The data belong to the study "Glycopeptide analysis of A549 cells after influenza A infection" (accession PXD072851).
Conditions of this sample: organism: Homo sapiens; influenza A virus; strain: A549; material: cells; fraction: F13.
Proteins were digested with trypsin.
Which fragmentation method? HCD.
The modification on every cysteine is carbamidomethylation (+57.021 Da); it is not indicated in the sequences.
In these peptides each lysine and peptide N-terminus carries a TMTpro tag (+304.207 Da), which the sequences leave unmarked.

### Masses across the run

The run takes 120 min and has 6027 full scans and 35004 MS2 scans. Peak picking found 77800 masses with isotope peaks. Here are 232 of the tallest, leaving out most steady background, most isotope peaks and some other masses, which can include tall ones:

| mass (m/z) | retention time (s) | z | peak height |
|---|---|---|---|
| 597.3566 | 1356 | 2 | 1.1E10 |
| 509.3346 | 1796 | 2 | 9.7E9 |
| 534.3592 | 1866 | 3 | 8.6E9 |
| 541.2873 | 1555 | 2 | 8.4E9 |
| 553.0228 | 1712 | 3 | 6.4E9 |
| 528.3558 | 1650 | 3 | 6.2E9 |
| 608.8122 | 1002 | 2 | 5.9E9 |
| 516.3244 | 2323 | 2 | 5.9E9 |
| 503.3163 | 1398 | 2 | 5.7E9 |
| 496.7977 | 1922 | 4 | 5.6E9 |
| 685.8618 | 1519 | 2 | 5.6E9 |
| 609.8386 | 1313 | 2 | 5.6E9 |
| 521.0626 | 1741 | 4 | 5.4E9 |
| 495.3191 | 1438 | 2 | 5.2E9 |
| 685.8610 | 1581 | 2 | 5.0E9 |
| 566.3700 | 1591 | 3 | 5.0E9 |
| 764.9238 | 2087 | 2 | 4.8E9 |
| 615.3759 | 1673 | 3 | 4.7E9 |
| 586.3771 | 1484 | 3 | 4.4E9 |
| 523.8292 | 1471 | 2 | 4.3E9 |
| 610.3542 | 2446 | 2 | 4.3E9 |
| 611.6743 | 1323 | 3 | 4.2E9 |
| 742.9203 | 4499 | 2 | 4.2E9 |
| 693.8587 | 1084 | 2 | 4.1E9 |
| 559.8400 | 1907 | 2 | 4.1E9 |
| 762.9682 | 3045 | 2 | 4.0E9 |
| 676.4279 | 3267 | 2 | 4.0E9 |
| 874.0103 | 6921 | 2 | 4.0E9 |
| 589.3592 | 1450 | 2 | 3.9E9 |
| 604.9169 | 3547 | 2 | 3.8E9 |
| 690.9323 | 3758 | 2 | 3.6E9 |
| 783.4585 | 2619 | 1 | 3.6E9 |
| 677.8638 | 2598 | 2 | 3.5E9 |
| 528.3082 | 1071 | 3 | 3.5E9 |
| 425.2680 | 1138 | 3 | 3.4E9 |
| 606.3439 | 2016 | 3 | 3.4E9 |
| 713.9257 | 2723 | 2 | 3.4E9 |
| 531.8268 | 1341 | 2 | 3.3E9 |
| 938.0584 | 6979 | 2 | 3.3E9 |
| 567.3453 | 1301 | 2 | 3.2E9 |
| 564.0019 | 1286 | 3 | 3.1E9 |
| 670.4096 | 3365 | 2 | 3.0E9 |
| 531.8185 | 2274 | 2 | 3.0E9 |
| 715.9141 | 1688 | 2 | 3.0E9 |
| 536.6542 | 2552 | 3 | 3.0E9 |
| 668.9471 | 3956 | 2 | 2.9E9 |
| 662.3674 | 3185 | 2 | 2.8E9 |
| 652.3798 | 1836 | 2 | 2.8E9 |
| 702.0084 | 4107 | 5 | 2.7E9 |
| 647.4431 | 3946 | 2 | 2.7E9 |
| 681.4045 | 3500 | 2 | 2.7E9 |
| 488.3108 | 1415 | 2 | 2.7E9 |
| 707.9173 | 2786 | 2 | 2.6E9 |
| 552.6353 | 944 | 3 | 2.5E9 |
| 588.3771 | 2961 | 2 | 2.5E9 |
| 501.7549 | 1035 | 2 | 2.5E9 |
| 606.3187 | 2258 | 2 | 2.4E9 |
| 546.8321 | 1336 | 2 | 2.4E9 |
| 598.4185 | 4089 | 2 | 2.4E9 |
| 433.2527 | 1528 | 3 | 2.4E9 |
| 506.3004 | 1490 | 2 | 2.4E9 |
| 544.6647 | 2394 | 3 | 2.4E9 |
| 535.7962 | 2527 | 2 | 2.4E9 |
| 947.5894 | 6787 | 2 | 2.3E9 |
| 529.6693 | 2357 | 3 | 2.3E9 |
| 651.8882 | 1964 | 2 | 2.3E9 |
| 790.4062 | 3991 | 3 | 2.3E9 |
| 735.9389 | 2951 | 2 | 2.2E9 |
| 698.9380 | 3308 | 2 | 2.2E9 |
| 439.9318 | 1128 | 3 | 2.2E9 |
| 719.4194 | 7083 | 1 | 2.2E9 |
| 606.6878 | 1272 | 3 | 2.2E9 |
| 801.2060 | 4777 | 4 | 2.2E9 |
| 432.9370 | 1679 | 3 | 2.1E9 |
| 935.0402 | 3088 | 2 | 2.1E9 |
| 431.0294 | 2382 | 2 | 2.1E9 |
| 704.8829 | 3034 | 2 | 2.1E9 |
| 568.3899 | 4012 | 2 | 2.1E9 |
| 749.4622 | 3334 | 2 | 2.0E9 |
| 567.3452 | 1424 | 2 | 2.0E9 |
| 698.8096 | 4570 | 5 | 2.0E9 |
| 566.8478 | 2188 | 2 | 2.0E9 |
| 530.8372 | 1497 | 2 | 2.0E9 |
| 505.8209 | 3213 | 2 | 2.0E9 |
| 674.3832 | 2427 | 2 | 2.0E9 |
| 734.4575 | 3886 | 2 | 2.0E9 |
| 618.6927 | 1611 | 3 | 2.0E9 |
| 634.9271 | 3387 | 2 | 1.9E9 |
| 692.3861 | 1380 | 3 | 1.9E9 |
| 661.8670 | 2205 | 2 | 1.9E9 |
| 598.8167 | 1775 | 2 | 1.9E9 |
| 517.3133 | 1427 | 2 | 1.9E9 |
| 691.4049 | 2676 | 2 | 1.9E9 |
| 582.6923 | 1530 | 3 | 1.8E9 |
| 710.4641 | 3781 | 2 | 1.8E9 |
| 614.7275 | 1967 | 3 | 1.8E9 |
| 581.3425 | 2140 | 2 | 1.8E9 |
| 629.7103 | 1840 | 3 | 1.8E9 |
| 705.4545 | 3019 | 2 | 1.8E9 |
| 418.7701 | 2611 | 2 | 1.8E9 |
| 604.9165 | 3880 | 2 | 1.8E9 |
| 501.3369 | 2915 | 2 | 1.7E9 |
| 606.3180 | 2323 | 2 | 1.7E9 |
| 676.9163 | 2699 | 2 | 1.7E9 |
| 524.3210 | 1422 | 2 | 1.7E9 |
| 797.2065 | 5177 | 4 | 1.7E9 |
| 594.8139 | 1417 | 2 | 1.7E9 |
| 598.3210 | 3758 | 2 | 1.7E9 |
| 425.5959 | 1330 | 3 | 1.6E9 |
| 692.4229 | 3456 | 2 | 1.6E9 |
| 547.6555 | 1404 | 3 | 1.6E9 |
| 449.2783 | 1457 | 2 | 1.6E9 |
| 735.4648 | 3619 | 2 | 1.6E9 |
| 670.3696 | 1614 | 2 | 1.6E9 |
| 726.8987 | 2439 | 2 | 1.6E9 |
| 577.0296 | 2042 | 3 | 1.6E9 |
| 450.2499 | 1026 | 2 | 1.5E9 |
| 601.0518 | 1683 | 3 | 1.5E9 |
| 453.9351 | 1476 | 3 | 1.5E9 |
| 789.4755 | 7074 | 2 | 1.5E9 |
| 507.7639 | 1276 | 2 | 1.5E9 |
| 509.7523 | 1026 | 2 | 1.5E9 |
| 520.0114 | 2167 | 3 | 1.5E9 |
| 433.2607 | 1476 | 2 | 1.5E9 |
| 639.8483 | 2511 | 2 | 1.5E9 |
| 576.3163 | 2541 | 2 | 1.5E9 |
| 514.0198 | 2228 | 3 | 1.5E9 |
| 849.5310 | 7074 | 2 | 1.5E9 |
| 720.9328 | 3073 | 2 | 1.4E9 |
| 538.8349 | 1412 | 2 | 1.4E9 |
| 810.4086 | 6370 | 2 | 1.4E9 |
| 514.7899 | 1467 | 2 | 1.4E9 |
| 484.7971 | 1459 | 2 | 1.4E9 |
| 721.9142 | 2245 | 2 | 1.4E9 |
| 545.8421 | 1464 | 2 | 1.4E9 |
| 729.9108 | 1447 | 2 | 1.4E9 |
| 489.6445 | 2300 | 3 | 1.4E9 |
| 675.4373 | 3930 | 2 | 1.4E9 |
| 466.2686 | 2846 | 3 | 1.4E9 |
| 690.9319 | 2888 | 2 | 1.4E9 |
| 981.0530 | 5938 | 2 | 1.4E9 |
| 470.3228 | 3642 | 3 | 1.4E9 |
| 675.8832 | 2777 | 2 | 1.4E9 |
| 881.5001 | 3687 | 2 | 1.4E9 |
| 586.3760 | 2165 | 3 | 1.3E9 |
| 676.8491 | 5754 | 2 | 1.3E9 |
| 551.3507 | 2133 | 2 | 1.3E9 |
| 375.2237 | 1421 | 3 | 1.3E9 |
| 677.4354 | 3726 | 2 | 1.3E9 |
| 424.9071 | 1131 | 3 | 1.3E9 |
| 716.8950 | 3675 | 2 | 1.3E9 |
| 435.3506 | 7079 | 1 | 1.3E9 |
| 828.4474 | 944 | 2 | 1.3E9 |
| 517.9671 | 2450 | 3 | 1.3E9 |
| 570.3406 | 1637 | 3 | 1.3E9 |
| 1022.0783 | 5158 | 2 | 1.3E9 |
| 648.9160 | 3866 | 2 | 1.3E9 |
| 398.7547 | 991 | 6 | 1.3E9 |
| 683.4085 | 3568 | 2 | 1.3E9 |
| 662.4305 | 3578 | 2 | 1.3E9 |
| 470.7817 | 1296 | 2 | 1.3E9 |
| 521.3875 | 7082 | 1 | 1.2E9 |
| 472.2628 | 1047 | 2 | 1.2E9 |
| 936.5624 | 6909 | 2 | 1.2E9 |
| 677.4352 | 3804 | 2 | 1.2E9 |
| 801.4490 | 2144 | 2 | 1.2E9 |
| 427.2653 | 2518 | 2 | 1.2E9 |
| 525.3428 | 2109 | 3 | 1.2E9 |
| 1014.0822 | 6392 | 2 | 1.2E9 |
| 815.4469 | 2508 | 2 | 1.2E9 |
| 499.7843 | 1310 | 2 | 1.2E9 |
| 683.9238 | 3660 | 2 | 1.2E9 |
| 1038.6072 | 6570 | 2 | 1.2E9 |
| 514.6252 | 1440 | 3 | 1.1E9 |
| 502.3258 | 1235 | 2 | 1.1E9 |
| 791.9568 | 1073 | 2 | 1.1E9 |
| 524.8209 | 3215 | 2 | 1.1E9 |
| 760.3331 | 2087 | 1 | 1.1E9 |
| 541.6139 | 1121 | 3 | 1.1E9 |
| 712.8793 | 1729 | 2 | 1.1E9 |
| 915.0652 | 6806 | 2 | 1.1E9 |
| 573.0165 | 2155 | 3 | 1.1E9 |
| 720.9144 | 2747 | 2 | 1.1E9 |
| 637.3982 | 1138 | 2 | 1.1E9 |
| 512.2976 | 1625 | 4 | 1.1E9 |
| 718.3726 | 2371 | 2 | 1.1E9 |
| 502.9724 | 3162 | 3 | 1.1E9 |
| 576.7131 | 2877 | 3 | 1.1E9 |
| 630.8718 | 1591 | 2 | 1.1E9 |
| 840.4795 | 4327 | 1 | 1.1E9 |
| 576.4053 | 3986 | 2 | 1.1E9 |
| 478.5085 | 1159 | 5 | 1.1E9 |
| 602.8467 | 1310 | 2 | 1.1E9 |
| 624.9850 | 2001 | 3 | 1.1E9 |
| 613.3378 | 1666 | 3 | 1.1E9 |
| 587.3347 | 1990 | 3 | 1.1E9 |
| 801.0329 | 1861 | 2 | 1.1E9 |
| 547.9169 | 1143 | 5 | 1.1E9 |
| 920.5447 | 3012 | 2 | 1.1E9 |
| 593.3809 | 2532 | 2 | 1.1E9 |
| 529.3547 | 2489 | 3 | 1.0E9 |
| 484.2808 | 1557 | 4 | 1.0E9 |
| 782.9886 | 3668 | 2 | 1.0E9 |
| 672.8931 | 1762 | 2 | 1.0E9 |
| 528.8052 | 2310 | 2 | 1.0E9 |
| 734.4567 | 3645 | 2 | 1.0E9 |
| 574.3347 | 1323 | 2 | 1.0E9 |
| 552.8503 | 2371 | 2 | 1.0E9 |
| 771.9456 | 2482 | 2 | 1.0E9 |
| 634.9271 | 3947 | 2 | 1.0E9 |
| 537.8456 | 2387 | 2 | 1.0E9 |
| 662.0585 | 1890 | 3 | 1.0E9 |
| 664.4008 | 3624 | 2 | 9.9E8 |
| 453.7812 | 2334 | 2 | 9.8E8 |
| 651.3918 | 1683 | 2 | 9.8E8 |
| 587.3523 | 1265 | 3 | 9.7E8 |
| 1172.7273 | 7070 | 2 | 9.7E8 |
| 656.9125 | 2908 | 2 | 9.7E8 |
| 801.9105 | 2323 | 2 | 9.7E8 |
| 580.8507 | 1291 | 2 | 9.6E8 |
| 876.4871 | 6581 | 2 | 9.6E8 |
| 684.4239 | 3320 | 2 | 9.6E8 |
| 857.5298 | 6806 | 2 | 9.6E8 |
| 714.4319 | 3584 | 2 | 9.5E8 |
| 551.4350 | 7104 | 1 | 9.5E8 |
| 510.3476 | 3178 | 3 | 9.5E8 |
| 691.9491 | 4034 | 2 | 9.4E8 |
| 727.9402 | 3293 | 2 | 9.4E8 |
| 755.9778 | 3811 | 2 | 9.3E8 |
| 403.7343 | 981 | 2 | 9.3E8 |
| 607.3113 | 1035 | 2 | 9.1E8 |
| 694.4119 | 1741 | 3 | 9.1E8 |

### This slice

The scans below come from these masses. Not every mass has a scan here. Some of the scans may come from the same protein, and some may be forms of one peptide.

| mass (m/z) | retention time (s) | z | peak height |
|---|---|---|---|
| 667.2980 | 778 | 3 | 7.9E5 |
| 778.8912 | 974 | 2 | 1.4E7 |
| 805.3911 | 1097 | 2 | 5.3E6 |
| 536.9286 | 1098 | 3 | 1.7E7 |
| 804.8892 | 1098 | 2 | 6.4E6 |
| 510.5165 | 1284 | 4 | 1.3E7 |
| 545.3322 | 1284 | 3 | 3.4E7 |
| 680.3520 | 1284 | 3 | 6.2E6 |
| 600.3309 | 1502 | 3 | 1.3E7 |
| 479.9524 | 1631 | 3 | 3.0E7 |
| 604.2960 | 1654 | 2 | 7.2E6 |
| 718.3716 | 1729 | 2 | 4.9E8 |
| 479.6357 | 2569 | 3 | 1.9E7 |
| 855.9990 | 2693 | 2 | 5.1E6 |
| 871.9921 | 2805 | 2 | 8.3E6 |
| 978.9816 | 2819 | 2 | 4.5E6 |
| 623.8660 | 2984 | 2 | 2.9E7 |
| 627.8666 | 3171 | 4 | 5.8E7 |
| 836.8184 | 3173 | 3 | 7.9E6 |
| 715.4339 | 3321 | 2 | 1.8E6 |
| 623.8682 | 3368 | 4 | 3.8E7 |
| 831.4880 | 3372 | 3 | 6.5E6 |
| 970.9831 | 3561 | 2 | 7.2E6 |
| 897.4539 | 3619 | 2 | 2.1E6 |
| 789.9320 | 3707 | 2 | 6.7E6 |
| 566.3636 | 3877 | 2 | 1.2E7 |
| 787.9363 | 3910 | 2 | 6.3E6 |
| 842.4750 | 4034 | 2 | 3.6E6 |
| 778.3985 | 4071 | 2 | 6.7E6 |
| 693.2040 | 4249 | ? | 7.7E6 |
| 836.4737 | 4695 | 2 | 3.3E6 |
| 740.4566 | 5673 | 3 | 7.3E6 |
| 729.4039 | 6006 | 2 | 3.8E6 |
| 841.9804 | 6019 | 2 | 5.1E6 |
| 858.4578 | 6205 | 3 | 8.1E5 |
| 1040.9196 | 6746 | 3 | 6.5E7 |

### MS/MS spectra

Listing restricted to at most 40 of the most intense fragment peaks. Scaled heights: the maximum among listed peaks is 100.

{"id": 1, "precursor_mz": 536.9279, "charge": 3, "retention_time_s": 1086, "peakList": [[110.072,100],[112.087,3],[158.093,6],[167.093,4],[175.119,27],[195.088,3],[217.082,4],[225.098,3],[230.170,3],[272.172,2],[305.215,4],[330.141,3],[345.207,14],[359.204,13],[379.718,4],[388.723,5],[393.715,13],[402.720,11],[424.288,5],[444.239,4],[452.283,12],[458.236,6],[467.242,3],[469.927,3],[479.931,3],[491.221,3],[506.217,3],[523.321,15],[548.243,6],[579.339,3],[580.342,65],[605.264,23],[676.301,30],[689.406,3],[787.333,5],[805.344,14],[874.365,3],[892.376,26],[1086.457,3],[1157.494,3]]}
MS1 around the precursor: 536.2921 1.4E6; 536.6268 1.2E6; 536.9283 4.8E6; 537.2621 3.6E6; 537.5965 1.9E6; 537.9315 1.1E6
What each peak is: 175.119 = y1, 491.221 = y5, 548.243 = y6, 605.264 = y7, 676.301 = y8, 805.344 = y9, 892.376 = y10, 1086.457 = y12, 1157.494 = y13, 452.283 = b1, 523.321 = b2, 580.342 = b3, 359.204 = b4²⁺, 402.720 = b5²⁺, 467.242 = b6²⁺, 158.093 = y1-NH3, 330.141 = y3-NH3, 787.333 = y9-H2O, 874.365 = y10-H2O, 506.217 = y11-H2O²⁺, 393.715 = b5-H2O²⁺, 458.236 = b6-H2O²⁺, 424.288 = a1, 167.093 = int(GH-CO), 195.088 = int(GH), 217.082 = int(SE), 225.098 = int(HS), 110.072 = immonium H, 112.087 = immonium R-NH3, 305.215 = cleaved tag
Sequence: FAGHSEAGGGSGDR
Match confidence: firm
From: Serine/threonine-protein kinase PAK 4 (PAK4, O96013)

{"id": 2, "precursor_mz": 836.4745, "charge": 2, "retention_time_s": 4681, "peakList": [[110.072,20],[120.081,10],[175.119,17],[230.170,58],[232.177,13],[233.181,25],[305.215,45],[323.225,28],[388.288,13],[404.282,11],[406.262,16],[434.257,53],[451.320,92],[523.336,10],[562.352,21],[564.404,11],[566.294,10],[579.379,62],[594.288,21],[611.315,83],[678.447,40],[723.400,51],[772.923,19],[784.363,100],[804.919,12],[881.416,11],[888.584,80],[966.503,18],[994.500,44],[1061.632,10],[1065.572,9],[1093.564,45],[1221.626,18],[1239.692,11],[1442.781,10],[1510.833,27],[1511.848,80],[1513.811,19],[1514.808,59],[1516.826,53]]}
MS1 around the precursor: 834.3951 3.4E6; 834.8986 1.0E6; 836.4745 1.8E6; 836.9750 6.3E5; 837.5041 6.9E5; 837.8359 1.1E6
What each peak is: 451.320 = y1, 579.379 = y2, 678.447 = y3, 888.584 = y5, 434.257 = b1, 594.288 = b2, 784.363 = b3, 881.416 = b4, 994.500 = b5, 1093.564 = b6, 1221.626 = b7, 562.352 = y2-NH3, 1061.632 = y6-NH3, 406.262 = a1, 566.294 = a2, 966.503 = a5, 1065.572 = a6, 305.215 = cleaved tag
Sequence: ECW[+3.9949]PLVQK
Match confidence: good
From: KRR1 small subunit processome component homolog (KRR1, Q13601)

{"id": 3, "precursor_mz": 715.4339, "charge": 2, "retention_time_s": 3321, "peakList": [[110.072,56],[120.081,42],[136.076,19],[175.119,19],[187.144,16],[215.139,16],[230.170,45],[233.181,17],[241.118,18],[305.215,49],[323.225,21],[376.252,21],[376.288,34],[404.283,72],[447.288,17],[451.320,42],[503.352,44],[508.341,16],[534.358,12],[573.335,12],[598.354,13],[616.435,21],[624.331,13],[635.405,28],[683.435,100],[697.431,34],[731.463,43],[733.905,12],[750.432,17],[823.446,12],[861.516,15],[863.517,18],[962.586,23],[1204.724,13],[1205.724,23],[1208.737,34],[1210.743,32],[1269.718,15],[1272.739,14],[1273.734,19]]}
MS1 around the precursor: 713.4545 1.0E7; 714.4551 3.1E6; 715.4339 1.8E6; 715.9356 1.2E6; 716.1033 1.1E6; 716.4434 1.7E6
What each peak is: 451.320 = y1, 598.354 = y2, 404.283 = b1, 503.352 = b2, 616.435 = b3, 731.463 = b4, 534.358 = y2-CH4SO, 635.405 = y3-CH4SO, 750.432 = y4-CH4SO, 863.517 = y5-CH4SO, 962.586 = y6-CH4SO, 376.288 = a1, 683.435 = prec-CH4SO²⁺, 305.215 = cleaved tag
Sequence: VVLDTM[+15.9949]K
Match confidence: firm
From: KRR1 small subunit processome component homolog (KRR1, Q13601)

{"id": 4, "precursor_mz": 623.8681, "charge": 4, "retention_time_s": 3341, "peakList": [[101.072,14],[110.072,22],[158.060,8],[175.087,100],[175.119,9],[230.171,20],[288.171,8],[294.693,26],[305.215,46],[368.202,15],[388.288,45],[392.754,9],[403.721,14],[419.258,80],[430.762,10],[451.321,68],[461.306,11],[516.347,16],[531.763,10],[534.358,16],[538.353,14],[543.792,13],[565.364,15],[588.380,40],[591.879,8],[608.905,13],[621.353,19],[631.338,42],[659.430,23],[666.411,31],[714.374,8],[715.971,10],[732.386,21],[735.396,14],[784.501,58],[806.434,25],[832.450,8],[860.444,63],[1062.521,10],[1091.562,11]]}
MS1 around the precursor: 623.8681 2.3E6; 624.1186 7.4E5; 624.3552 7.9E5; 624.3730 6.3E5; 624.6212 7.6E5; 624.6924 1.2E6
What each peak is: 451.321 = y1, 588.380 = y2, 294.693 = y2²⁺, 784.501 = y4, 392.754 = y4²⁺, 608.905 = y5²⁺, 659.430 = y6²⁺, 715.971 = y7²⁺, 419.258 = b1, 631.338 = b3, 732.386 = b4, 860.444 = b5, 1062.521 = b6, 714.374 = b4-H2O, 832.450 = a5, 516.347 = int(TK-H2O), 534.358 = int(TK), 101.072 = immonium Q, 110.072 = immonium H, 305.215 = cleaved tag
Sequence: NPDTQW[+15.9949]ITKPVHK
Match confidence: good
From: Large ribosomal subunit protein eL15 (RPL15, P61313)

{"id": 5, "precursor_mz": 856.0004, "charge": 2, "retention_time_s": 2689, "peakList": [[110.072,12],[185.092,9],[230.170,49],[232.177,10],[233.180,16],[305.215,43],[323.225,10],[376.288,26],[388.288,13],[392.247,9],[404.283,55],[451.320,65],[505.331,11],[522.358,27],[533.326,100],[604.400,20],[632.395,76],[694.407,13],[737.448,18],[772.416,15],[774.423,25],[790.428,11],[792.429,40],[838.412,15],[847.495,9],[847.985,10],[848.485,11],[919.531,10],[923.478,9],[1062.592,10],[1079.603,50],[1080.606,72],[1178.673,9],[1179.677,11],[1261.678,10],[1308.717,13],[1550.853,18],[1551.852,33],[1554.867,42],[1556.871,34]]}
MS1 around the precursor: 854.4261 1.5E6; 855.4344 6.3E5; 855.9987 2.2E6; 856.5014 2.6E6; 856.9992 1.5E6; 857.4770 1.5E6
What each peak is: 451.320 = y1, 522.358 = y2, 737.448 = y4, 1079.603 = y8, 1178.673 = y9, 404.283 = b1, 533.326 = b2, 632.395 = b3, 376.288 = a1, 505.331 = a2, 604.400 = a3, 185.092 = int(PS), 305.215 = cleaved tag, 1179.677 = y9 13C
Sequence: VEVPSSASQAK
Match confidence: firm
From: Isoform 2 of 28S rRNA (cytosine-C(5))-methyltransferase (NSUN5, Q96P11-2)

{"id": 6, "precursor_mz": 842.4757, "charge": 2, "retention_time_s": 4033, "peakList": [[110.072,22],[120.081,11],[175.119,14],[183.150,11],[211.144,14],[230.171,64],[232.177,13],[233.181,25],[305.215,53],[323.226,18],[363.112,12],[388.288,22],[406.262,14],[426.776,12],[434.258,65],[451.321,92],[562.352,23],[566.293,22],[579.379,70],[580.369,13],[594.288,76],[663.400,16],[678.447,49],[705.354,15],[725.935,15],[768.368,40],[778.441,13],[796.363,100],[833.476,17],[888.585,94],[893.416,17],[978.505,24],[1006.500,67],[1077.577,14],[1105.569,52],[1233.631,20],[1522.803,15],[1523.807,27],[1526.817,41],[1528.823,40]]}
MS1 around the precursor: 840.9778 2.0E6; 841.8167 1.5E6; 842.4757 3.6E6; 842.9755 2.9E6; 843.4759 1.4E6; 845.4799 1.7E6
Compared with scan 2, the neutral mass is about 12.00 Da heavier. Recurring here: that scan's b1, b2, y1, y2, y3 and y5. Shifted by that mass: that scan's b3 to 796.363, b4 to 893.416, b5 to 1006.500, b6 to 1105.569, b7 to 1233.631.
What each peak is: 451.321 = y1, 579.379 = y2, 678.447 = y3, 888.585 = y5, 434.258 = b1, 594.288 = b2, 796.363 = b3, 893.416 = b4, 1006.500 = b5, 1105.569 = b6, 1233.631 = b7, 562.352 = y2-NH3, 406.262 = a1, 566.293 = a2, 768.368 = a3, 978.505 = a5, 1077.577 = a6, 833.476 = prec-H2O²⁺, 183.150 = int(PL-CO), 211.144 = int(PL), 363.112 = int(CW[+15.9949]), 305.215 = cleaved tag
Sequence: ECW[+15.9949]PLVQK
Match confidence: good
From: KRR1 small subunit processome component homolog (KRR1, Q13601)

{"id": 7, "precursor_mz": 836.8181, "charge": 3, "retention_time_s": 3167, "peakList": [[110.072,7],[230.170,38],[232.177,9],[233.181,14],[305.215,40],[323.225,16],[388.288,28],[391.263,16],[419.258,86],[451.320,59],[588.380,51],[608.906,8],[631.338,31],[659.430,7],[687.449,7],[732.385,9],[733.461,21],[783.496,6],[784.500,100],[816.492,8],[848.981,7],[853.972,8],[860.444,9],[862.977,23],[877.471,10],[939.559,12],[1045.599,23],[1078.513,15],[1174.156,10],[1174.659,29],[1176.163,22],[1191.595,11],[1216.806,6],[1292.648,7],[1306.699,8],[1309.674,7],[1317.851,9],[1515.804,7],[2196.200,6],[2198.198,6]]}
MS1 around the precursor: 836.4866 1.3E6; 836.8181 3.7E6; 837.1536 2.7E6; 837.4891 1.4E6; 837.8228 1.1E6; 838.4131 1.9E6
Compared with scan 4, this peptide measures about 15.99 Da heavier. Shared peaks include scan 4's b3, b4, b5, y1, y2, y4, y5²⁺ and y6²⁺. Shifted by that mass: that scan's b6 to 1078.513.
What each peak is: 451.320 = y1, 588.380 = y2, 687.449 = y3, 784.500 = y4, 1216.806 = y5, 608.906 = y5²⁺, 1317.851 = y6, 659.430 = y6²⁺, 939.559 = y10²⁺, 1045.599 = y12²⁺, 419.258 = b1, 631.338 = b3, 732.385 = b4, 860.444 = b5, 1078.513 = b6, 1191.595 = b7, 1292.648 = b8, 862.977 = b9²⁺, 816.492 = y8-NH3²⁺, 853.972 = b9-H2O²⁺, 391.263 = a1, 110.072 = immonium H, 305.215 = cleaved tag
Sequence: NPDTQW[+31.9898]ITKPVHK
Match confidence: good
From: Large ribosomal subunit protein eL15 (RPL15, P61313)

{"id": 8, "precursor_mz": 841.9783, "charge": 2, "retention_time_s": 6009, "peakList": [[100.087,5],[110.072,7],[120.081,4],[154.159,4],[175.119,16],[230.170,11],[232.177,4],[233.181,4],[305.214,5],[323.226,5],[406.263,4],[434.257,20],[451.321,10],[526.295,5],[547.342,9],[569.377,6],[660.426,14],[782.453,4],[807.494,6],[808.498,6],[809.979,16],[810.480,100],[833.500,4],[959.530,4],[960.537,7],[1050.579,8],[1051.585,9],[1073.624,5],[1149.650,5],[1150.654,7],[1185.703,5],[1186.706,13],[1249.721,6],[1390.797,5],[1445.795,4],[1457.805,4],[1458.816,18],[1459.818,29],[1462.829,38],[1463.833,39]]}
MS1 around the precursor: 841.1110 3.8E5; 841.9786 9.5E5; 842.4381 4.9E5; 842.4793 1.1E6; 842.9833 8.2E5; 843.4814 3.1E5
What each peak is: 175.119 = y1, 434.257 = b1, 547.342 = b2, 660.426 = b3, 807.494 = b4, 1050.579 = b6, 1149.650 = b7, 569.377 = y5-CH4SO, 959.530 = y8-CH4SO, 1185.703 = y10-CH4SO, 406.263 = a1, 809.979 = prec-CH4SO²⁺, 120.081 = immonium F, 305.214 = cleaved tag, 1051.585 = b6 13C, 1150.654 = b7 13C
Sequence: ELLFNEVVIM[+15.9949]R
Match confidence: firm
From: Serine/threonine-protein kinase PAK 4 (PAK4, O96013) (or a close relative)

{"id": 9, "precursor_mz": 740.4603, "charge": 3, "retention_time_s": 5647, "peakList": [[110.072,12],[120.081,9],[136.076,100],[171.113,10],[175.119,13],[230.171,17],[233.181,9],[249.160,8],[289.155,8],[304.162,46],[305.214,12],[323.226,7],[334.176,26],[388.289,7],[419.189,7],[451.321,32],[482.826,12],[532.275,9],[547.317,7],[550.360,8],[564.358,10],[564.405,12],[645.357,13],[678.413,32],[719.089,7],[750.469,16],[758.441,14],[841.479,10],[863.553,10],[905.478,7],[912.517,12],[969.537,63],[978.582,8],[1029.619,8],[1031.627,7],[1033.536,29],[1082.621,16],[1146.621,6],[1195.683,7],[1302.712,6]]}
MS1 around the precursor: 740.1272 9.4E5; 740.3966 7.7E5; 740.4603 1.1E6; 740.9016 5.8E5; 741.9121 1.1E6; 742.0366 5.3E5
What each peak is: 451.321 = y1, 564.405 = y2, 750.469 = y4, 863.553 = y5, 978.582 = y6, 482.826 = b3²⁺, 564.358 = b4²⁺, 678.413 = b6²⁺, 136.076 = immonium Y, 305.214 = cleaved tag
Sequence: KLNYLDIGEIK isolated at M+1
Match confidence: firm
From: Doublecortin domain-containing protein 2 (DCDC2, Q9UHG0)

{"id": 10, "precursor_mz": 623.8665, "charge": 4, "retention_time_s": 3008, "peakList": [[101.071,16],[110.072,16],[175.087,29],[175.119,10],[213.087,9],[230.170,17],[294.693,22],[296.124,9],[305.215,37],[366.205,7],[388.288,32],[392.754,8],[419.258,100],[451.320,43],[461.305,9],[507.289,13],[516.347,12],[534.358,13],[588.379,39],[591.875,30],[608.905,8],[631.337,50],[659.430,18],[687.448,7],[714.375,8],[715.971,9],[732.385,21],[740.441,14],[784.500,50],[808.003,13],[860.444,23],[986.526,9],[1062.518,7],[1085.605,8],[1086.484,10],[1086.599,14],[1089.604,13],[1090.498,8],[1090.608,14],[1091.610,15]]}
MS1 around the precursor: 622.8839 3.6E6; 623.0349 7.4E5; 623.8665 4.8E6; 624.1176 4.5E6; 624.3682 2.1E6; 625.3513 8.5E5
Same precursor as scan 4, but 6 min earlier. The peaks in common include scan 4's y1, y2, y2²⁺, y4, y4²⁺, y5²⁺, y6²⁺ and y7²⁺.
What each peak is: 451.320 = y1, 588.379 = y2, 294.693 = y2²⁺, 687.448 = y3, 784.500 = y4, 392.754 = y4²⁺, 608.905 = y5²⁺, 659.430 = y6²⁺, 715.971 = y7²⁺, 419.258 = b1, 631.337 = b3, 732.385 = b4, 860.444 = b5, 1062.518 = b6, 808.003 = y8-H2O²⁺, 714.375 = b4-H2O, 213.087 = int(PD), 516.347 = int(TK-H2O), 534.358 = int(TK), 101.071 = immonium Q, 110.072 = immonium H, 305.215 = cleaved tag
Sequence: NPDTQW[+15.9949]ITKPVHK
Match confidence: good
From: Large ribosomal subunit protein eL15 (RPL15, P61313)

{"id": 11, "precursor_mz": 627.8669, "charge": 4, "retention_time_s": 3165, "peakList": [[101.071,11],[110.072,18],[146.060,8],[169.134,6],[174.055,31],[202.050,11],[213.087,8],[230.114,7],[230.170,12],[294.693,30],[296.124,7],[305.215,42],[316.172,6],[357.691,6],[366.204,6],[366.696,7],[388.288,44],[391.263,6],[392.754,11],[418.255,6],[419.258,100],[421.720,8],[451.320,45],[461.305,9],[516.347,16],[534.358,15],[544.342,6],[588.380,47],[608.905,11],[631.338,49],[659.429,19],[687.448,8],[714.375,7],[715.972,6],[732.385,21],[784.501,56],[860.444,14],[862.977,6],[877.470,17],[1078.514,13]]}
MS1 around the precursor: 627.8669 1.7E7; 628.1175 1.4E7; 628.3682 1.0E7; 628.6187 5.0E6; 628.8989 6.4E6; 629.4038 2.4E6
The same neutral mass as scan 7, in a different charge state and at about the same time. Recurring here: scan 7's b6, b9²⁺, y1, y2, y3, y4, y5²⁺ and y6²⁺.
What each peak is: 451.320 = y1, 588.380 = y2, 294.693 = y2²⁺, 687.448 = y3, 784.501 = y4, 392.754 = y4²⁺, 608.905 = y5²⁺, 659.429 = y6²⁺, 715.972 = y7²⁺, 419.258 = b1, 631.338 = b3, 732.385 = b4, 860.444 = b5, 1078.514 = b6, 862.977 = b9²⁺, 714.375 = b4-H2O, 391.263 = a1, 213.087 = int(PD), 230.114 = int(TQ), 516.347 = int(TK-H2O), 534.358 = int(TK), 101.071 = immonium Q, 110.072 = immonium H, 305.215 = cleaved tag
Sequence: NPDTQW[+31.9898]ITKPVHK
Match confidence: good
From: Large ribosomal subunit protein eL15 (RPL15, P61313)

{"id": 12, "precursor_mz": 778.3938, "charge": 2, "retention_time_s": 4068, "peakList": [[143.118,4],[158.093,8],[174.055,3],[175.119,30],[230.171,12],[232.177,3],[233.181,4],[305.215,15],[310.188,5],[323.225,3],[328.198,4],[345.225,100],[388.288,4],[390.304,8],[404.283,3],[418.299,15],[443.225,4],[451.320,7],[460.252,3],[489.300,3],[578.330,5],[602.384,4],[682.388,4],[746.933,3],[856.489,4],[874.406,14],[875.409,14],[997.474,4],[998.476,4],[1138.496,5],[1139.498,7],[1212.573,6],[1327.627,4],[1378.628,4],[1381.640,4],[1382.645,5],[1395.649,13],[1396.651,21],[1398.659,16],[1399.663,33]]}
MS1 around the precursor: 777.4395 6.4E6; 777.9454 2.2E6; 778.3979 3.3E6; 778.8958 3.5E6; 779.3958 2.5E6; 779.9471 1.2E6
What each peak is: 175.119 = y1, 345.225 = y3, 460.252 = y4, 1138.496 = y9, 418.299 = b1, 578.330 = b2, 997.474 = b5, 158.093 = y1-NH3, 328.198 = y3-NH3, 443.225 = y4-NH3, 874.406 = y7-NH3, 390.304 = a1, 305.215 = cleaved tag, 875.409 = y7-NH3 13C, 998.476 = b5 13C
Sequence: ICSW[+31.9898]NVDGLR
Match confidence: good
From: DNA repair nuclease/redox regulator APEX1 (APEX1, P27695)

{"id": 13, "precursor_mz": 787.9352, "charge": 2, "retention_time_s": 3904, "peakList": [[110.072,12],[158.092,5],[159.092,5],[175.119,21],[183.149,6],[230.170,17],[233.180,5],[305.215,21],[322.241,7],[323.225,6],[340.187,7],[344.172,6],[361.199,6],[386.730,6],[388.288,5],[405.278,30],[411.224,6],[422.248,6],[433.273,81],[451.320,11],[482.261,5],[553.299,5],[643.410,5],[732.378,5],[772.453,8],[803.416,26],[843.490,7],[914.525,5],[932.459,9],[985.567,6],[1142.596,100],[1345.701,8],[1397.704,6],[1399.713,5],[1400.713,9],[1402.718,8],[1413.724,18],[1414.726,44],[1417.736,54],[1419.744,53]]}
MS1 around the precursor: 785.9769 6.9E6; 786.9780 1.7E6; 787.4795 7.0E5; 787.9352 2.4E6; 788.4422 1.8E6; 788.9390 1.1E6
What each peak is: 175.119 = y1, 361.199 = y2, 732.378 = y6, 803.416 = y7, 932.459 = y8, 1142.596 = y10, 433.273 = b1, 643.410 = b3, 772.453 = b4, 843.490 = b5, 914.525 = b6, 985.567 = b7, 158.092 = y1-NH3, 344.172 = y2-NH3, 405.278 = a1, 340.187 = int(PLE), 411.224 = int(PLEA), 482.261 = int(PLEAA), 553.299 = int(PLEAAA), 159.092 = immonium W, 305.215 = cleaved tag
Sequence: QPLEAAAQTWR
Match confidence: firm
From: General transcription factor 3C polypeptide 5 (GTF3C5, Q9Y5Q8)

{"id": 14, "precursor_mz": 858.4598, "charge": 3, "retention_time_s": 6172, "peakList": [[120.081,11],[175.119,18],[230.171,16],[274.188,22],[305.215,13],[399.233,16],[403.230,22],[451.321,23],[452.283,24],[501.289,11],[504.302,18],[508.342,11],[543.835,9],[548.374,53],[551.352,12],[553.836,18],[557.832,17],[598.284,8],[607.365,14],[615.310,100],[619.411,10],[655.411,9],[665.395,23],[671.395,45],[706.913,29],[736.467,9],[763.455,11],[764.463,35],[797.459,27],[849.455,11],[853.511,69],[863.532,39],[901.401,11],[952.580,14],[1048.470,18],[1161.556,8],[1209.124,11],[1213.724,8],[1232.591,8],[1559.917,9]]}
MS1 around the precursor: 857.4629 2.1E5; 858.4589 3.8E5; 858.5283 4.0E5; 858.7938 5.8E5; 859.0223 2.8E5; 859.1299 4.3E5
What each peak is: 175.119 = y1, 274.188 = y2, 403.230 = y3, 615.310 = y5, 901.401 = y8, 1048.470 = y9, 1161.556 = y10, 1232.591 = y11, 501.289 = b6²⁺, 557.832 = b7²⁺, 1213.724 = b8, 607.365 = b8²⁺, 671.395 = b9²⁺, 706.913 = b10²⁺, 763.455 = b11²⁺, 598.284 = y5-NH3, 120.081 = immonium F, 305.215 = cleaved tag
Sequence: LRDQPSLVQAIFNGDPDEVR
Match confidence: firm
From: Serine/threonine-protein phosphatase 6 regulatory ankyrin repeat subunit A (ANKRD28, O15084)
Likely also present: FVNVVPTFGK [z=2] - 451.321 = y1, 508.342 = y2, 551.352 = b2, 655.411 = y3, 665.395 = b3, 764.463 = b4, 853.511 = y5, 863.532 = b5, 952.580 = y6

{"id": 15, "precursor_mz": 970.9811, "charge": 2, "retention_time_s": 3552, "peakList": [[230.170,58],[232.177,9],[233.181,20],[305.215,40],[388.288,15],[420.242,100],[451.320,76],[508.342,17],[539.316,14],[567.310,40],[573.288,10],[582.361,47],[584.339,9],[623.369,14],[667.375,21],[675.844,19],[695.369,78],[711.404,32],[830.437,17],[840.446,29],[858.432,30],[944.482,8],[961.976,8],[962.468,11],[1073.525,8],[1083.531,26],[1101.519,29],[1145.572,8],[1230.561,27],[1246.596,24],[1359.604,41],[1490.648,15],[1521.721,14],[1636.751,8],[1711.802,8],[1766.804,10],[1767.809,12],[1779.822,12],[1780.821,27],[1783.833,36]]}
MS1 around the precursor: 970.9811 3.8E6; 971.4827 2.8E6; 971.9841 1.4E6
What each peak is: 451.320 = y1, 582.361 = y2, 711.404 = y3, 840.446 = y4, 1083.531 = y6, 1246.596 = y7, 1521.721 = y9, 420.242 = b1, 567.310 = b2, 695.369 = b3, 858.432 = b4, 1101.519 = b6, 1230.561 = b7, 1359.604 = b8, 1490.648 = b9, 539.316 = a2, 667.375 = a3, 830.437 = a4, 1073.525 = a6, 961.976 = prec-H2O²⁺, 962.468 = prec-NH3²⁺, 305.215 = cleaved tag
Sequence: DFQYNEEEMK
Match confidence: firm
From: V-type proton ATPase subunit C 1 (ATP6V1C1, P21283)

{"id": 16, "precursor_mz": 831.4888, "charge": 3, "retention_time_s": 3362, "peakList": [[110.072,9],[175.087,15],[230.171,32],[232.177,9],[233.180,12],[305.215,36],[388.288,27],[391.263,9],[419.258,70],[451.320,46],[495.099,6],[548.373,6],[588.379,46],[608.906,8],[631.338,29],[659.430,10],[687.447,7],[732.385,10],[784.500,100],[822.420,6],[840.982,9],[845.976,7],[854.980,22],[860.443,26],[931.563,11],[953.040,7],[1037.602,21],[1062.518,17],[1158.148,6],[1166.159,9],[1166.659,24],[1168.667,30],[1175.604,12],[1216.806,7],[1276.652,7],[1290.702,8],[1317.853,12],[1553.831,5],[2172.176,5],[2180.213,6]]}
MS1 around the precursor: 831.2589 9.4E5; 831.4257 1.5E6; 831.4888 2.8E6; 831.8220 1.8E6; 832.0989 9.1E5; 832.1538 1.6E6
The same neutral mass as scan 4, at another charge and at about the same time. Shared peaks include scan 4's b4, b5, b6, y1, y2, y4, y5²⁺ and y6²⁺.
What each peak is: 451.320 = y1, 588.379 = y2, 687.447 = y3, 784.500 = y4, 1216.806 = y5, 608.906 = y5²⁺, 1317.853 = y6, 659.430 = y6²⁺, 931.563 = y10²⁺, 1037.602 = y12²⁺, 419.258 = b1, 631.338 = b3, 732.385 = b4, 860.443 = b5, 1062.518 = b6, 1175.604 = b7, 1276.652 = b8, 854.980 = b9²⁺, 953.040 = b11²⁺, 845.976 = b9-H2O²⁺, 391.263 = a1, 110.072 = immonium H, 305.215 = cleaved tag
Sequence: NPDTQW[+15.9949]ITKPVHK
Match confidence: good
From: Large ribosomal subunit protein eL15 (RPL15, P61313)

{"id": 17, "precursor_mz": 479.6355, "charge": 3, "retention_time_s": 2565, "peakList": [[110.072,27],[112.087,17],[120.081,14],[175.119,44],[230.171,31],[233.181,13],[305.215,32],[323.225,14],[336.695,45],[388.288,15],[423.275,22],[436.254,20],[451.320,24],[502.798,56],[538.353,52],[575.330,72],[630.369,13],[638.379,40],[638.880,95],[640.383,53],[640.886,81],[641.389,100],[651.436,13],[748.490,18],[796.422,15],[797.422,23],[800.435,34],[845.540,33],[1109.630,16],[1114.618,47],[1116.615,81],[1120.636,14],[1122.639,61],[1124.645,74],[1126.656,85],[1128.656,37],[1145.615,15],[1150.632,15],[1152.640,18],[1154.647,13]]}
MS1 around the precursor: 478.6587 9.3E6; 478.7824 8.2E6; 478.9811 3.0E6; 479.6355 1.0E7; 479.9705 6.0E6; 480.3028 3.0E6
What each peak is: 451.320 = y1, 651.436 = y3, 748.490 = y4, 845.540 = y5, 423.275 = y5²⁺, 436.254 = b1, 575.330 = b2-NH3, 336.695 = b3-NH3²⁺, 112.087 = immonium R-NH3, 305.215 = cleaved tag
Sequence: MRPPVTK
Match confidence: firm
From: R3H domain-containing protein 2 (R3HDM2, Q9Y2K5)

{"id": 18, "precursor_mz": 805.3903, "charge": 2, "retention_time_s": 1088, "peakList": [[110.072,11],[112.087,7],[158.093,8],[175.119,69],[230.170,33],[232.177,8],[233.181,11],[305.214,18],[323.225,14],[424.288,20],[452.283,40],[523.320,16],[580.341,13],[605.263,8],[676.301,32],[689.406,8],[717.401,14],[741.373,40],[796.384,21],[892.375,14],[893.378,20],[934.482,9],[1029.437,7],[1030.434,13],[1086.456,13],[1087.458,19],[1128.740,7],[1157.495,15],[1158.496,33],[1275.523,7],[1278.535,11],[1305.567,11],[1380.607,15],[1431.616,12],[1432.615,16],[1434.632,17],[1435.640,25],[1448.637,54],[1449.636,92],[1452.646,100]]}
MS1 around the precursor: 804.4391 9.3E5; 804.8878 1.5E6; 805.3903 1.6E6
What each peak is: 175.119 = y1, 605.263 = y7, 676.301 = y8, 892.375 = y10, 1029.437 = y11, 1086.456 = y12, 1157.495 = y13, 452.283 = b1, 523.320 = b2, 580.341 = b3, 717.401 = b4, 158.093 = y1-NH3, 424.288 = a1, 689.406 = a4, 110.072 = immonium H, 112.087 = immonium R-NH3, 305.214 = cleaved tag, 893.378 = y10 13C, 1030.434 = y11 13C, 1087.458 = y12 13C, 1158.496 = y13 13C
Sequence: FAGHSEAGGGSGDR isolated at M+1
Match confidence: firm
From: Serine/threonine-protein kinase PAK 4 (PAK4, O96013)

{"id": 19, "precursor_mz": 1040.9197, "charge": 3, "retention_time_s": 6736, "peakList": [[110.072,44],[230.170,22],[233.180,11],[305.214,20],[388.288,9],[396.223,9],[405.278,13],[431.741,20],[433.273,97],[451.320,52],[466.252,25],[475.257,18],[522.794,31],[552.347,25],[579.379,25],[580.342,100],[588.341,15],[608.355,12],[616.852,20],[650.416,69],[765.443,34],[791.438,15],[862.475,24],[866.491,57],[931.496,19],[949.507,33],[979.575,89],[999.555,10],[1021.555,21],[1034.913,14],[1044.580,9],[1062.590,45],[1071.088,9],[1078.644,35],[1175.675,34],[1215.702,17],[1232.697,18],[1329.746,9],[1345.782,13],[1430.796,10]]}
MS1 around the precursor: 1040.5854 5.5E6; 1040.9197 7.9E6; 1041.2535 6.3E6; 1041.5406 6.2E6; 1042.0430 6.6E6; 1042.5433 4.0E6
What each peak is: 451.320 = y1, 579.379 = y2, 650.416 = y3, 765.443 = y4, 866.491 = y5, 979.575 = y6, 1078.644 = y7, 1215.702 = y8, 608.355 = y8²⁺, 1329.746 = y9, 1430.796 = y10, 433.273 = b1, 580.342 = b2, 791.438 = b4, 862.475 = b5, 949.507 = b6, 1062.590 = b7, 1175.675 = b8, 1232.697 = b9, 1345.782 = b10, 1021.555 = b17²⁺, 1071.088 = b18²⁺, 931.496 = b6-H2O, 1044.580 = b7-H2O, 405.278 = a1, 552.347 = a2, 1034.913 = prec-NH3³⁺, 110.072 = immonium H, 305.214 = cleaved tag
Sequence: QFPNASLIGLTATATNHVLTDAQK isolated at M+1
Match confidence: firm
From: ATP-dependent DNA helicase Q1 (RECQL, P46063)

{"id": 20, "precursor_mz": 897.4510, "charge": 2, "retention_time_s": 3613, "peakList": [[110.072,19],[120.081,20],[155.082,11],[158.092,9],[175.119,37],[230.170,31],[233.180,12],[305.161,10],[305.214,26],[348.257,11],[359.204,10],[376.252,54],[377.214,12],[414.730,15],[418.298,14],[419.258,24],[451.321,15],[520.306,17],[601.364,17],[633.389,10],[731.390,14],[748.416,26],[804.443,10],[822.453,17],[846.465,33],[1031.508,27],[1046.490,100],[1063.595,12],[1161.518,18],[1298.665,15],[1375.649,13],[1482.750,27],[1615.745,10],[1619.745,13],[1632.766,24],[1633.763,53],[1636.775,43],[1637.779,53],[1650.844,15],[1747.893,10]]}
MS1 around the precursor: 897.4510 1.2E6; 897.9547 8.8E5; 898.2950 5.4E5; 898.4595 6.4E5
What each peak is: 175.119 = y1, 1046.490 = y9, 1161.518 = y10, 1375.649 = y12, 419.258 = b1, 520.306 = b2, 633.389 = b3, 748.416 = b4, 158.092 = y1-NH3, 305.161 = y2-NH3, 731.390 = b4-NH3, 120.081 = immonium F, 305.214 = cleaved tag
Sequence: NTIDSTSSFSQFR
Match confidence: good
From: CDK5 and ABL1 enzyme substrate 1 (CABLES1, Q8TDN4)

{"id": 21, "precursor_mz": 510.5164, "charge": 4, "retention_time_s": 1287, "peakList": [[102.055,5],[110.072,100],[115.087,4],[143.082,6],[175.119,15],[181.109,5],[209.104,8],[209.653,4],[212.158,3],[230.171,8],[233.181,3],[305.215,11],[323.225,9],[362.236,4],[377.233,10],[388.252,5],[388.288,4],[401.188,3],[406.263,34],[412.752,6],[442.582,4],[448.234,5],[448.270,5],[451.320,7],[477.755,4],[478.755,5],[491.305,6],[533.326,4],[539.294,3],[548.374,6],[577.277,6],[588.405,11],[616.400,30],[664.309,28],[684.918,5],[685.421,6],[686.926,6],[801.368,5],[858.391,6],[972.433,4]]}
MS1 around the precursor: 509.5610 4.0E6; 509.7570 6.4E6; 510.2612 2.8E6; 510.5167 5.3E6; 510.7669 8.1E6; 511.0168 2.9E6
What each peak is: 175.119 = y1, 448.234 = y3, 577.277 = y4, 664.309 = y5, 801.368 = y6, 401.188 = y6²⁺, 858.391 = y7, 972.433 = y8, 406.263 = b1, 616.400 = b3, 377.233 = b4²⁺, 412.752 = b5²⁺, 448.270 = b6²⁺, 588.405 = a3, 115.087 = int(AA-CO), 143.082 = int(AA), 181.109 = int(HA-CO), 209.104 = int(HA), 102.055 = immonium E, 110.072 = immonium H, 305.215 = cleaved tag
Sequence: TPIHAAATNGHSECLR
Match confidence: firm
From: Serine/threonine-protein phosphatase 6 regulatory ankyrin repeat subunit A (ANKRD28, O15084)

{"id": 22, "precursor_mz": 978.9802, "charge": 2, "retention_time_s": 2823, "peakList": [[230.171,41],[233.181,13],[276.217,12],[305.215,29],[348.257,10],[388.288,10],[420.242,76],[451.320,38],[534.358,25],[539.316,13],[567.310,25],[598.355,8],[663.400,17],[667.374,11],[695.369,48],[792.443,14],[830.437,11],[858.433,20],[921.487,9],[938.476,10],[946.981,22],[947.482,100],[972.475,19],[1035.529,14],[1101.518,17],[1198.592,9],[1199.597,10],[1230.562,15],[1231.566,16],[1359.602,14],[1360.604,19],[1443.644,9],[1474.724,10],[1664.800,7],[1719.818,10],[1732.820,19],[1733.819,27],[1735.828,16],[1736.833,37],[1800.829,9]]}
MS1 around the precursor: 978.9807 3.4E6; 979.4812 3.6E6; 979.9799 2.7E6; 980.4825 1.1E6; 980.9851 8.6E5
Compared with scan 15, the neutral mass is about 16.00 Da heavier. Recurring here: that scan's b1, b2, b3, b4, b6, b7, b8 and y1. Shifted by that mass: scan 15's y2 to 598.355.
What each peak is: 451.320 = y1, 598.355 = y2, 420.242 = b1, 567.310 = b2, 695.369 = b3, 858.433 = b4, 972.475 = b5, 1101.518 = b6, 1230.562 = b7, 1359.602 = b8, 534.358 = y2-CH4SO, 663.400 = y3-CH4SO, 792.443 = y4-CH4SO, 921.487 = y5-CH4SO, 1035.529 = y6-CH4SO, 1198.592 = y7-CH4SO, 539.316 = a2, 667.374 = a3, 830.437 = a4, 946.981 = prec-CH4SO²⁺, 305.215 = cleaved tag, 1199.597 = y7-CH4SO 13C, 1231.566 = b7 13C, 1360.604 = b8 13C
Sequence: DFQYNEEEM[+15.9949]K
Match confidence: firm
From: V-type proton ATPase subunit C 1 (ATP6V1C1, P21283)

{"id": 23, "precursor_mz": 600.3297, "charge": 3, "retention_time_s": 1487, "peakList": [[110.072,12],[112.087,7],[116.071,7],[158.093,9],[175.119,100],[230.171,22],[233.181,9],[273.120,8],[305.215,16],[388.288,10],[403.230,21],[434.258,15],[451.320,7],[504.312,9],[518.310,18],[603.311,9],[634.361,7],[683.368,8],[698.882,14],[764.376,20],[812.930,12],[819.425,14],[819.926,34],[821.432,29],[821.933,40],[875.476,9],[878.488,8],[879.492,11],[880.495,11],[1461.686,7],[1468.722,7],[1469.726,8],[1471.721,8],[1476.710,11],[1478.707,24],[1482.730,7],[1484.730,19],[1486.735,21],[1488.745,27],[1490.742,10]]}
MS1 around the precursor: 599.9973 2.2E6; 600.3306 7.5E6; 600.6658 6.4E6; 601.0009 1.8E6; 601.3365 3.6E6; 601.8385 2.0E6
What each peak is: 175.119 = y1, 403.230 = y3, 603.311 = y5, 518.310 = y6²⁺, 683.368 = y9²⁺, 434.258 = b1, 764.376 = b4, 634.361 = b6²⁺, 698.882 = b7²⁺, 158.093 = y1-NH3, 273.120 = y2-NH3, 112.087 = immonium R-NH3, 305.215 = cleaved tag
Sequence: ETNDKAELDR
Match confidence: firm
From: Protein Red (IK, Q13123)

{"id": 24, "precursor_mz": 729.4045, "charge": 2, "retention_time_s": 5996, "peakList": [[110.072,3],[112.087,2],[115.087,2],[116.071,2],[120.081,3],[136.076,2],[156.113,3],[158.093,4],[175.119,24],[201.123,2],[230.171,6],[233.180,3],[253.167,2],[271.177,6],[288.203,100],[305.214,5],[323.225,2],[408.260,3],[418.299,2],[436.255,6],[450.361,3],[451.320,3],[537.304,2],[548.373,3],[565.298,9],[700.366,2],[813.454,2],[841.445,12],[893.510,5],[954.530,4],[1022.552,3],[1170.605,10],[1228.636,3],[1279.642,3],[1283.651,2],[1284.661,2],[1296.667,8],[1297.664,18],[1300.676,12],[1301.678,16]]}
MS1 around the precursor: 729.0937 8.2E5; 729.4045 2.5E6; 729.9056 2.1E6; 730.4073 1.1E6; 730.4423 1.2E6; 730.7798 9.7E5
What each peak is: 175.119 = y1, 288.203 = y2, 893.510 = y7, 1022.552 = y8, 436.255 = b1, 565.298 = b2, 841.445 = b4, 954.530 = b5, 1170.605 = b7, 158.093 = y1-NH3, 271.177 = y2-NH3, 408.260 = a1, 537.304 = a2, 700.366 = a3, 813.454 = a4, 112.087 = immonium R-NH3, 136.076 = immonium Y, 305.214 = cleaved tag
Sequence: MEYILTDIR
Match confidence: firm
From: Gamma-tubulin complex component 3 (TUBGCP3, Q96CW5)

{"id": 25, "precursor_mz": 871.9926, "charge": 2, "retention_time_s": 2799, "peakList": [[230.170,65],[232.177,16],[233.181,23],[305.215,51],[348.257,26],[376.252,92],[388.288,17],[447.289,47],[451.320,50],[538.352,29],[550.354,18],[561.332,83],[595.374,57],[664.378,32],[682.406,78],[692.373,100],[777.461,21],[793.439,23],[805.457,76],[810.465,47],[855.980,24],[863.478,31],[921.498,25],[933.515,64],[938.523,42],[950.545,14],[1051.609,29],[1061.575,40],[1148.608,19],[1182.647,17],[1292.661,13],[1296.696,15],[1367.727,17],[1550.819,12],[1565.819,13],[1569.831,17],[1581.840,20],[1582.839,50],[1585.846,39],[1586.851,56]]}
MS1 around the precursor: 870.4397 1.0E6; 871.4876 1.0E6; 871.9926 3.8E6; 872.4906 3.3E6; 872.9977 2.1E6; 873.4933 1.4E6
What each peak is: 451.320 = y1, 538.352 = y2, 595.374 = y3, 682.406 = y4, 810.465 = y5, 938.523 = y6, 1051.609 = y7, 1182.647 = y8, 1296.696 = y9, 1367.727 = y10, 376.252 = b1, 447.289 = b2, 561.332 = b3, 692.373 = b4, 805.457 = b5, 933.515 = b6, 1061.575 = b7, 1148.608 = b8, 1292.661 = b10, 793.439 = y5-NH3, 921.498 = y6-NH3, 348.257 = a1, 664.378 = a4, 777.461 = a5, 863.478 = prec-NH3²⁺, 305.215 = cleaved tag
Sequence: AANMLQQSGSK
Match confidence: firm
From: ATP-dependent DNA helicase Q1 (RECQL, P46063)

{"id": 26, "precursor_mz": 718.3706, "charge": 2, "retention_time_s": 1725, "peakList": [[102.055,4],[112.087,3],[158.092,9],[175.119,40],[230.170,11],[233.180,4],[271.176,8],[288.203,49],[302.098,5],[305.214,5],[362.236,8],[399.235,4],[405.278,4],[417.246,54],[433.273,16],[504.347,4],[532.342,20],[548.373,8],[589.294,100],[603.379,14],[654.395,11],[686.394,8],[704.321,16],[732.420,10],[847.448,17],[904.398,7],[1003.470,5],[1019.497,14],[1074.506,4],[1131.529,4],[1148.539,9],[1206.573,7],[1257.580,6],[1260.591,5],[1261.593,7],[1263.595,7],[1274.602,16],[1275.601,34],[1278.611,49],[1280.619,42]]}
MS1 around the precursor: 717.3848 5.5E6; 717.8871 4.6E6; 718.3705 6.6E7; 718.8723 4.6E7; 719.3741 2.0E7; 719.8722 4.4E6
What each peak is: 175.119 = y1, 288.203 = y2, 417.246 = y3, 589.294 = y5, 704.321 = y6, 904.398 = y8, 1003.470 = y9, 1074.506 = y10, 362.236 = b1, 433.273 = b2, 532.342 = b3, 603.379 = b4, 732.420 = b5, 847.448 = b6, 1019.497 = b8, 1148.539 = b9, 158.092 = y1-NH3, 271.176 = y2-NH3, 399.235 = y3-H2O, 405.278 = a2, 504.347 = a3, 302.098 = int(EDG), 102.055 = immonium E, 112.087 = immonium R-NH3, 305.214 = cleaved tag
Sequence: GAVAEDGDELR
Match confidence: firm
From: DNA repair nuclease/redox regulator APEX1 (APEX1, P27695)

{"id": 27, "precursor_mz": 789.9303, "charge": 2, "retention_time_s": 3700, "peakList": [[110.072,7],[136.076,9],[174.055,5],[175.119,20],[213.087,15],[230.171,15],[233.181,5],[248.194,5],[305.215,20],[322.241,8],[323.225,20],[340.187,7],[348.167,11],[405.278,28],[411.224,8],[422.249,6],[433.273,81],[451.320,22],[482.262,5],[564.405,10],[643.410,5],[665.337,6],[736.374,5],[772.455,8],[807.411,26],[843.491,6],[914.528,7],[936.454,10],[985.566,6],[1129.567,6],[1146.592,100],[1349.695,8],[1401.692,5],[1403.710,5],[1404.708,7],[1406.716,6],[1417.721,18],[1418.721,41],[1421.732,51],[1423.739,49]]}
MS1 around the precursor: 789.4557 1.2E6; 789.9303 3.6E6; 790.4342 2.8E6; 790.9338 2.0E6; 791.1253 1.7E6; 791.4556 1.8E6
Against scan 13, the neutral mass is about 3.99 Da heavier. Recurring here: scan 13's b1, b3, b4, b5, b6, b7 and y1. Shifted by that mass: scan 13's y6 to 736.374, y7 to 807.411, y8 to 936.454, y10 to 1146.592.
What each peak is: 175.119 = y1, 665.337 = y5, 736.374 = y6, 807.411 = y7, 936.454 = y8, 1146.592 = y10, 433.273 = b1, 643.410 = b3, 772.455 = b4, 843.491 = b5, 914.528 = b6, 985.566 = b7, 348.167 = y2-NH3, 1129.567 = y10-NH3, 405.278 = a1, 340.187 = int(PLE), 411.224 = int(PLEA), 482.262 = int(PLEAA), 305.215 = cleaved tag
Sequence: QPLEAAAQTW[+3.9949]R
Match confidence: good
From: General transcription factor 3C polypeptide 5 (GTF3C5, Q9Y5Q8)

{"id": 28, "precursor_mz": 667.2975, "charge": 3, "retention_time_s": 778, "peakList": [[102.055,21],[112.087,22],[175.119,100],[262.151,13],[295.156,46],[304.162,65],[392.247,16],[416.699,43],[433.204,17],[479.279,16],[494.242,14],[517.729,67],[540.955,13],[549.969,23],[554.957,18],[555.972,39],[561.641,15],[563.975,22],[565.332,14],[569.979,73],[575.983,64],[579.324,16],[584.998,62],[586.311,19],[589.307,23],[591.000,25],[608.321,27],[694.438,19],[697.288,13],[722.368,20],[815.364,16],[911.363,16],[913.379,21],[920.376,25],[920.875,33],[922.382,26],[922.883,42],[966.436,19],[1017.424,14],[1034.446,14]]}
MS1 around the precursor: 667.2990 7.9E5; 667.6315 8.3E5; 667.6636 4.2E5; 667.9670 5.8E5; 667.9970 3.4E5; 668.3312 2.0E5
What each peak is: 175.119 = y1, 304.162 = y2, 433.204 = y3, 589.307 = y4, 295.156 = y4²⁺, 416.699 = y6²⁺, 1034.446 = y8, 517.729 = y8²⁺, 392.247 = b1, 479.279 = b2, 608.321 = b3, 722.368 = b4, 966.436 = b6, 913.379 = b13²⁺, 815.364 = y6-NH3, 1017.424 = y8-NH3, 102.055 = immonium E, 112.087 = immonium R-NH3
Sequence: SSENEDSDQDREER
Match confidence: firm
From: Ragulator complex protein LAMTOR1 (LAMTOR1, Q6IAA8)

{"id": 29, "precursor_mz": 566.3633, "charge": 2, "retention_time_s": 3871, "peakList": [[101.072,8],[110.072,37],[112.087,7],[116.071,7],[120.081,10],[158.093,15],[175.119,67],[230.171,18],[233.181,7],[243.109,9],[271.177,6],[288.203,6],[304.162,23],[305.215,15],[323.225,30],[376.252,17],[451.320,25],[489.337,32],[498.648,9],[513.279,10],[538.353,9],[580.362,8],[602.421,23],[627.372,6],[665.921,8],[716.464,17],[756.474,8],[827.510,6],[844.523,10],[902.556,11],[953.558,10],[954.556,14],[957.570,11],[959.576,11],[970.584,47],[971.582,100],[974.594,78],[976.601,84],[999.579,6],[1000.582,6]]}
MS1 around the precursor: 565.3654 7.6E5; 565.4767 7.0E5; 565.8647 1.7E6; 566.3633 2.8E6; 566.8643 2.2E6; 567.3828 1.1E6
What each peak is: 175.119 = y1, 288.203 = y2, 756.474 = y6, 376.252 = b1, 489.337 = b2, 602.421 = b3, 716.464 = b4, 844.523 = b5, 158.093 = y1-NH3, 271.177 = y2-NH3, 513.279 = y4-NH3, 101.072 = immonium Q, 112.087 = immonium R-NH3, 305.215 = cleaved tag
Sequence: ALLNQLR
Match confidence: firm
From: Gamma-tubulin complex component 3 (TUBGCP3, Q96CW5)

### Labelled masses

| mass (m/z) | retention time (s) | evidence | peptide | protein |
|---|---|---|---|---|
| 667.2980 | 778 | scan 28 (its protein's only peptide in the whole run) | SSENEDSDQDREER | LAMTOR1 (rests on one peptide) |
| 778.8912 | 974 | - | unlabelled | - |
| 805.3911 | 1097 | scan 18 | FAGHSEAGGGSGDR isolated at M+1 | PAK4 |
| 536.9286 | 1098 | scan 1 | FAGHSEAGGGSGDR | PAK4 |
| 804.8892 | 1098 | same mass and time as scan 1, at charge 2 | FAGHSEAGGGSGDR | PAK4 |
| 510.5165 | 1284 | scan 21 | TPIHAAATNGHSECLR | ANKRD28 |
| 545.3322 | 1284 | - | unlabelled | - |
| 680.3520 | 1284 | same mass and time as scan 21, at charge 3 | TPIHAAATNGHSECLR | ANKRD28 |
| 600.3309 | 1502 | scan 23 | ETNDKAELDR | IK |
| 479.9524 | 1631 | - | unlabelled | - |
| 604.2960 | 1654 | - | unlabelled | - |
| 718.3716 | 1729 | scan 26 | GAVAEDGDELR | APEX1 |
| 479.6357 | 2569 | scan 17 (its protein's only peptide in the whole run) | MRPPVTK | R3HDM2 (rests on one peptide) |
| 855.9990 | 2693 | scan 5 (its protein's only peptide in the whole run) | VEVPSSASQAK | NSUN5 (rests on one peptide) |
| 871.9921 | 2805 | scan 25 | AANMLQQSGSK | RECQL |
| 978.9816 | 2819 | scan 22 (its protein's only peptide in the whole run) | DFQYNEEEM[+15.9949]K | ATP6V1C1 (rests on one peptide) |
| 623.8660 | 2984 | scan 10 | NPDTQW[+15.9949]ITKPVHK | RPL15 |
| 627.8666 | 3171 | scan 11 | NPDTQW[+31.9898]ITKPVHK | RPL15 |
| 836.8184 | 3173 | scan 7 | NPDTQW[+31.9898]ITKPVHK | RPL15 |
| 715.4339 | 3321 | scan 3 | VVLDTM[+15.9949]K | KRR1 |
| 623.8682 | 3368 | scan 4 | NPDTQW[+15.9949]ITKPVHK | RPL15 |
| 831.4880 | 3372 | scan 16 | NPDTQW[+15.9949]ITKPVHK | RPL15 |
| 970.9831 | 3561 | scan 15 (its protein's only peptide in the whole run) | DFQYNEEEMK | ATP6V1C1 (rests on one peptide) |
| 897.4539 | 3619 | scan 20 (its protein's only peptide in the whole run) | NTIDSTSSFSQFR | CABLES1 (rests on one peptide) |
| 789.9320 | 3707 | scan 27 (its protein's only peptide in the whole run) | QPLEAAAQTW[+3.9949]R | GTF3C5 (rests on one peptide) |
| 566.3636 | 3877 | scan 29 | ALLNQLR | TUBGCP3 |
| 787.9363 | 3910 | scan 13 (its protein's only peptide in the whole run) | QPLEAAAQTWR | GTF3C5 (rests on one peptide) |
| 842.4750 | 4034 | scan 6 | ECW[+15.9949]PLVQK | KRR1 |
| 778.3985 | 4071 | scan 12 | ICSW[+31.9898]NVDGLR | APEX1 |
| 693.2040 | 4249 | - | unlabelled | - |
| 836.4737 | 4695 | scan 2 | ECW[+3.9949]PLVQK | KRR1 |
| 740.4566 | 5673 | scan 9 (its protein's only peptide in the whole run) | KLNYLDIGEIK isolated at M+1 | DCDC2 (rests on one peptide) |
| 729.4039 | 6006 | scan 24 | MEYILTDIR | TUBGCP3 |
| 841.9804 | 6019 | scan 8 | ELLFNEVVIM[+15.9949]R | PAK4 (or a close relative) |
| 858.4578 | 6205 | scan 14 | LRDQPSLVQAIFNGDPDEVR | ANKRD28 |
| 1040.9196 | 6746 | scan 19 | QFPNASLIGLTATATNHVLTDAQK isolated at M+1 | RECQL |

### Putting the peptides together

- Scans 1, 8 and 18: 2 peptides of Serine/threonine-protein kinase PAK 4 (PAK4, O96013). These scans cover residues 138-151 and 361-371 of its 591 residues. 1 of the peptides could also come from a close relative.
- Scans 2, 3 and 6: 2 peptides of KRR1 small subunit processome component homolog (KRR1, Q13601). These scans cover residues 74-81 and 205-211 of its 381 residues.
- Scans 12 and 26: 2 peptides of DNA repair nuclease/redox regulator APEX1 (APEX1, P27695). These scans cover residues 8-18 and 64-73 of its 318 residues.
- Scans 14 and 21: 2 peptides of Serine/threonine-protein phosphatase 6 regulatory ankyrin repeat subunit A (ANKRD28, O15084). These scans cover residues 6-25 and 619-634 of its 1053 residues.
- Scans 19 and 25: 2 peptides of ATP-dependent DNA helicase Q1 (RECQL, P46063). These scans cover residues 244-267 and 627-637 of its 649 residues.
- Scans 24 and 29: 2 peptides of Gamma-tubulin complex component 3 (TUBGCP3, Q96CW5). These scans cover residues 673-681 and 770-776 of its 907 residues.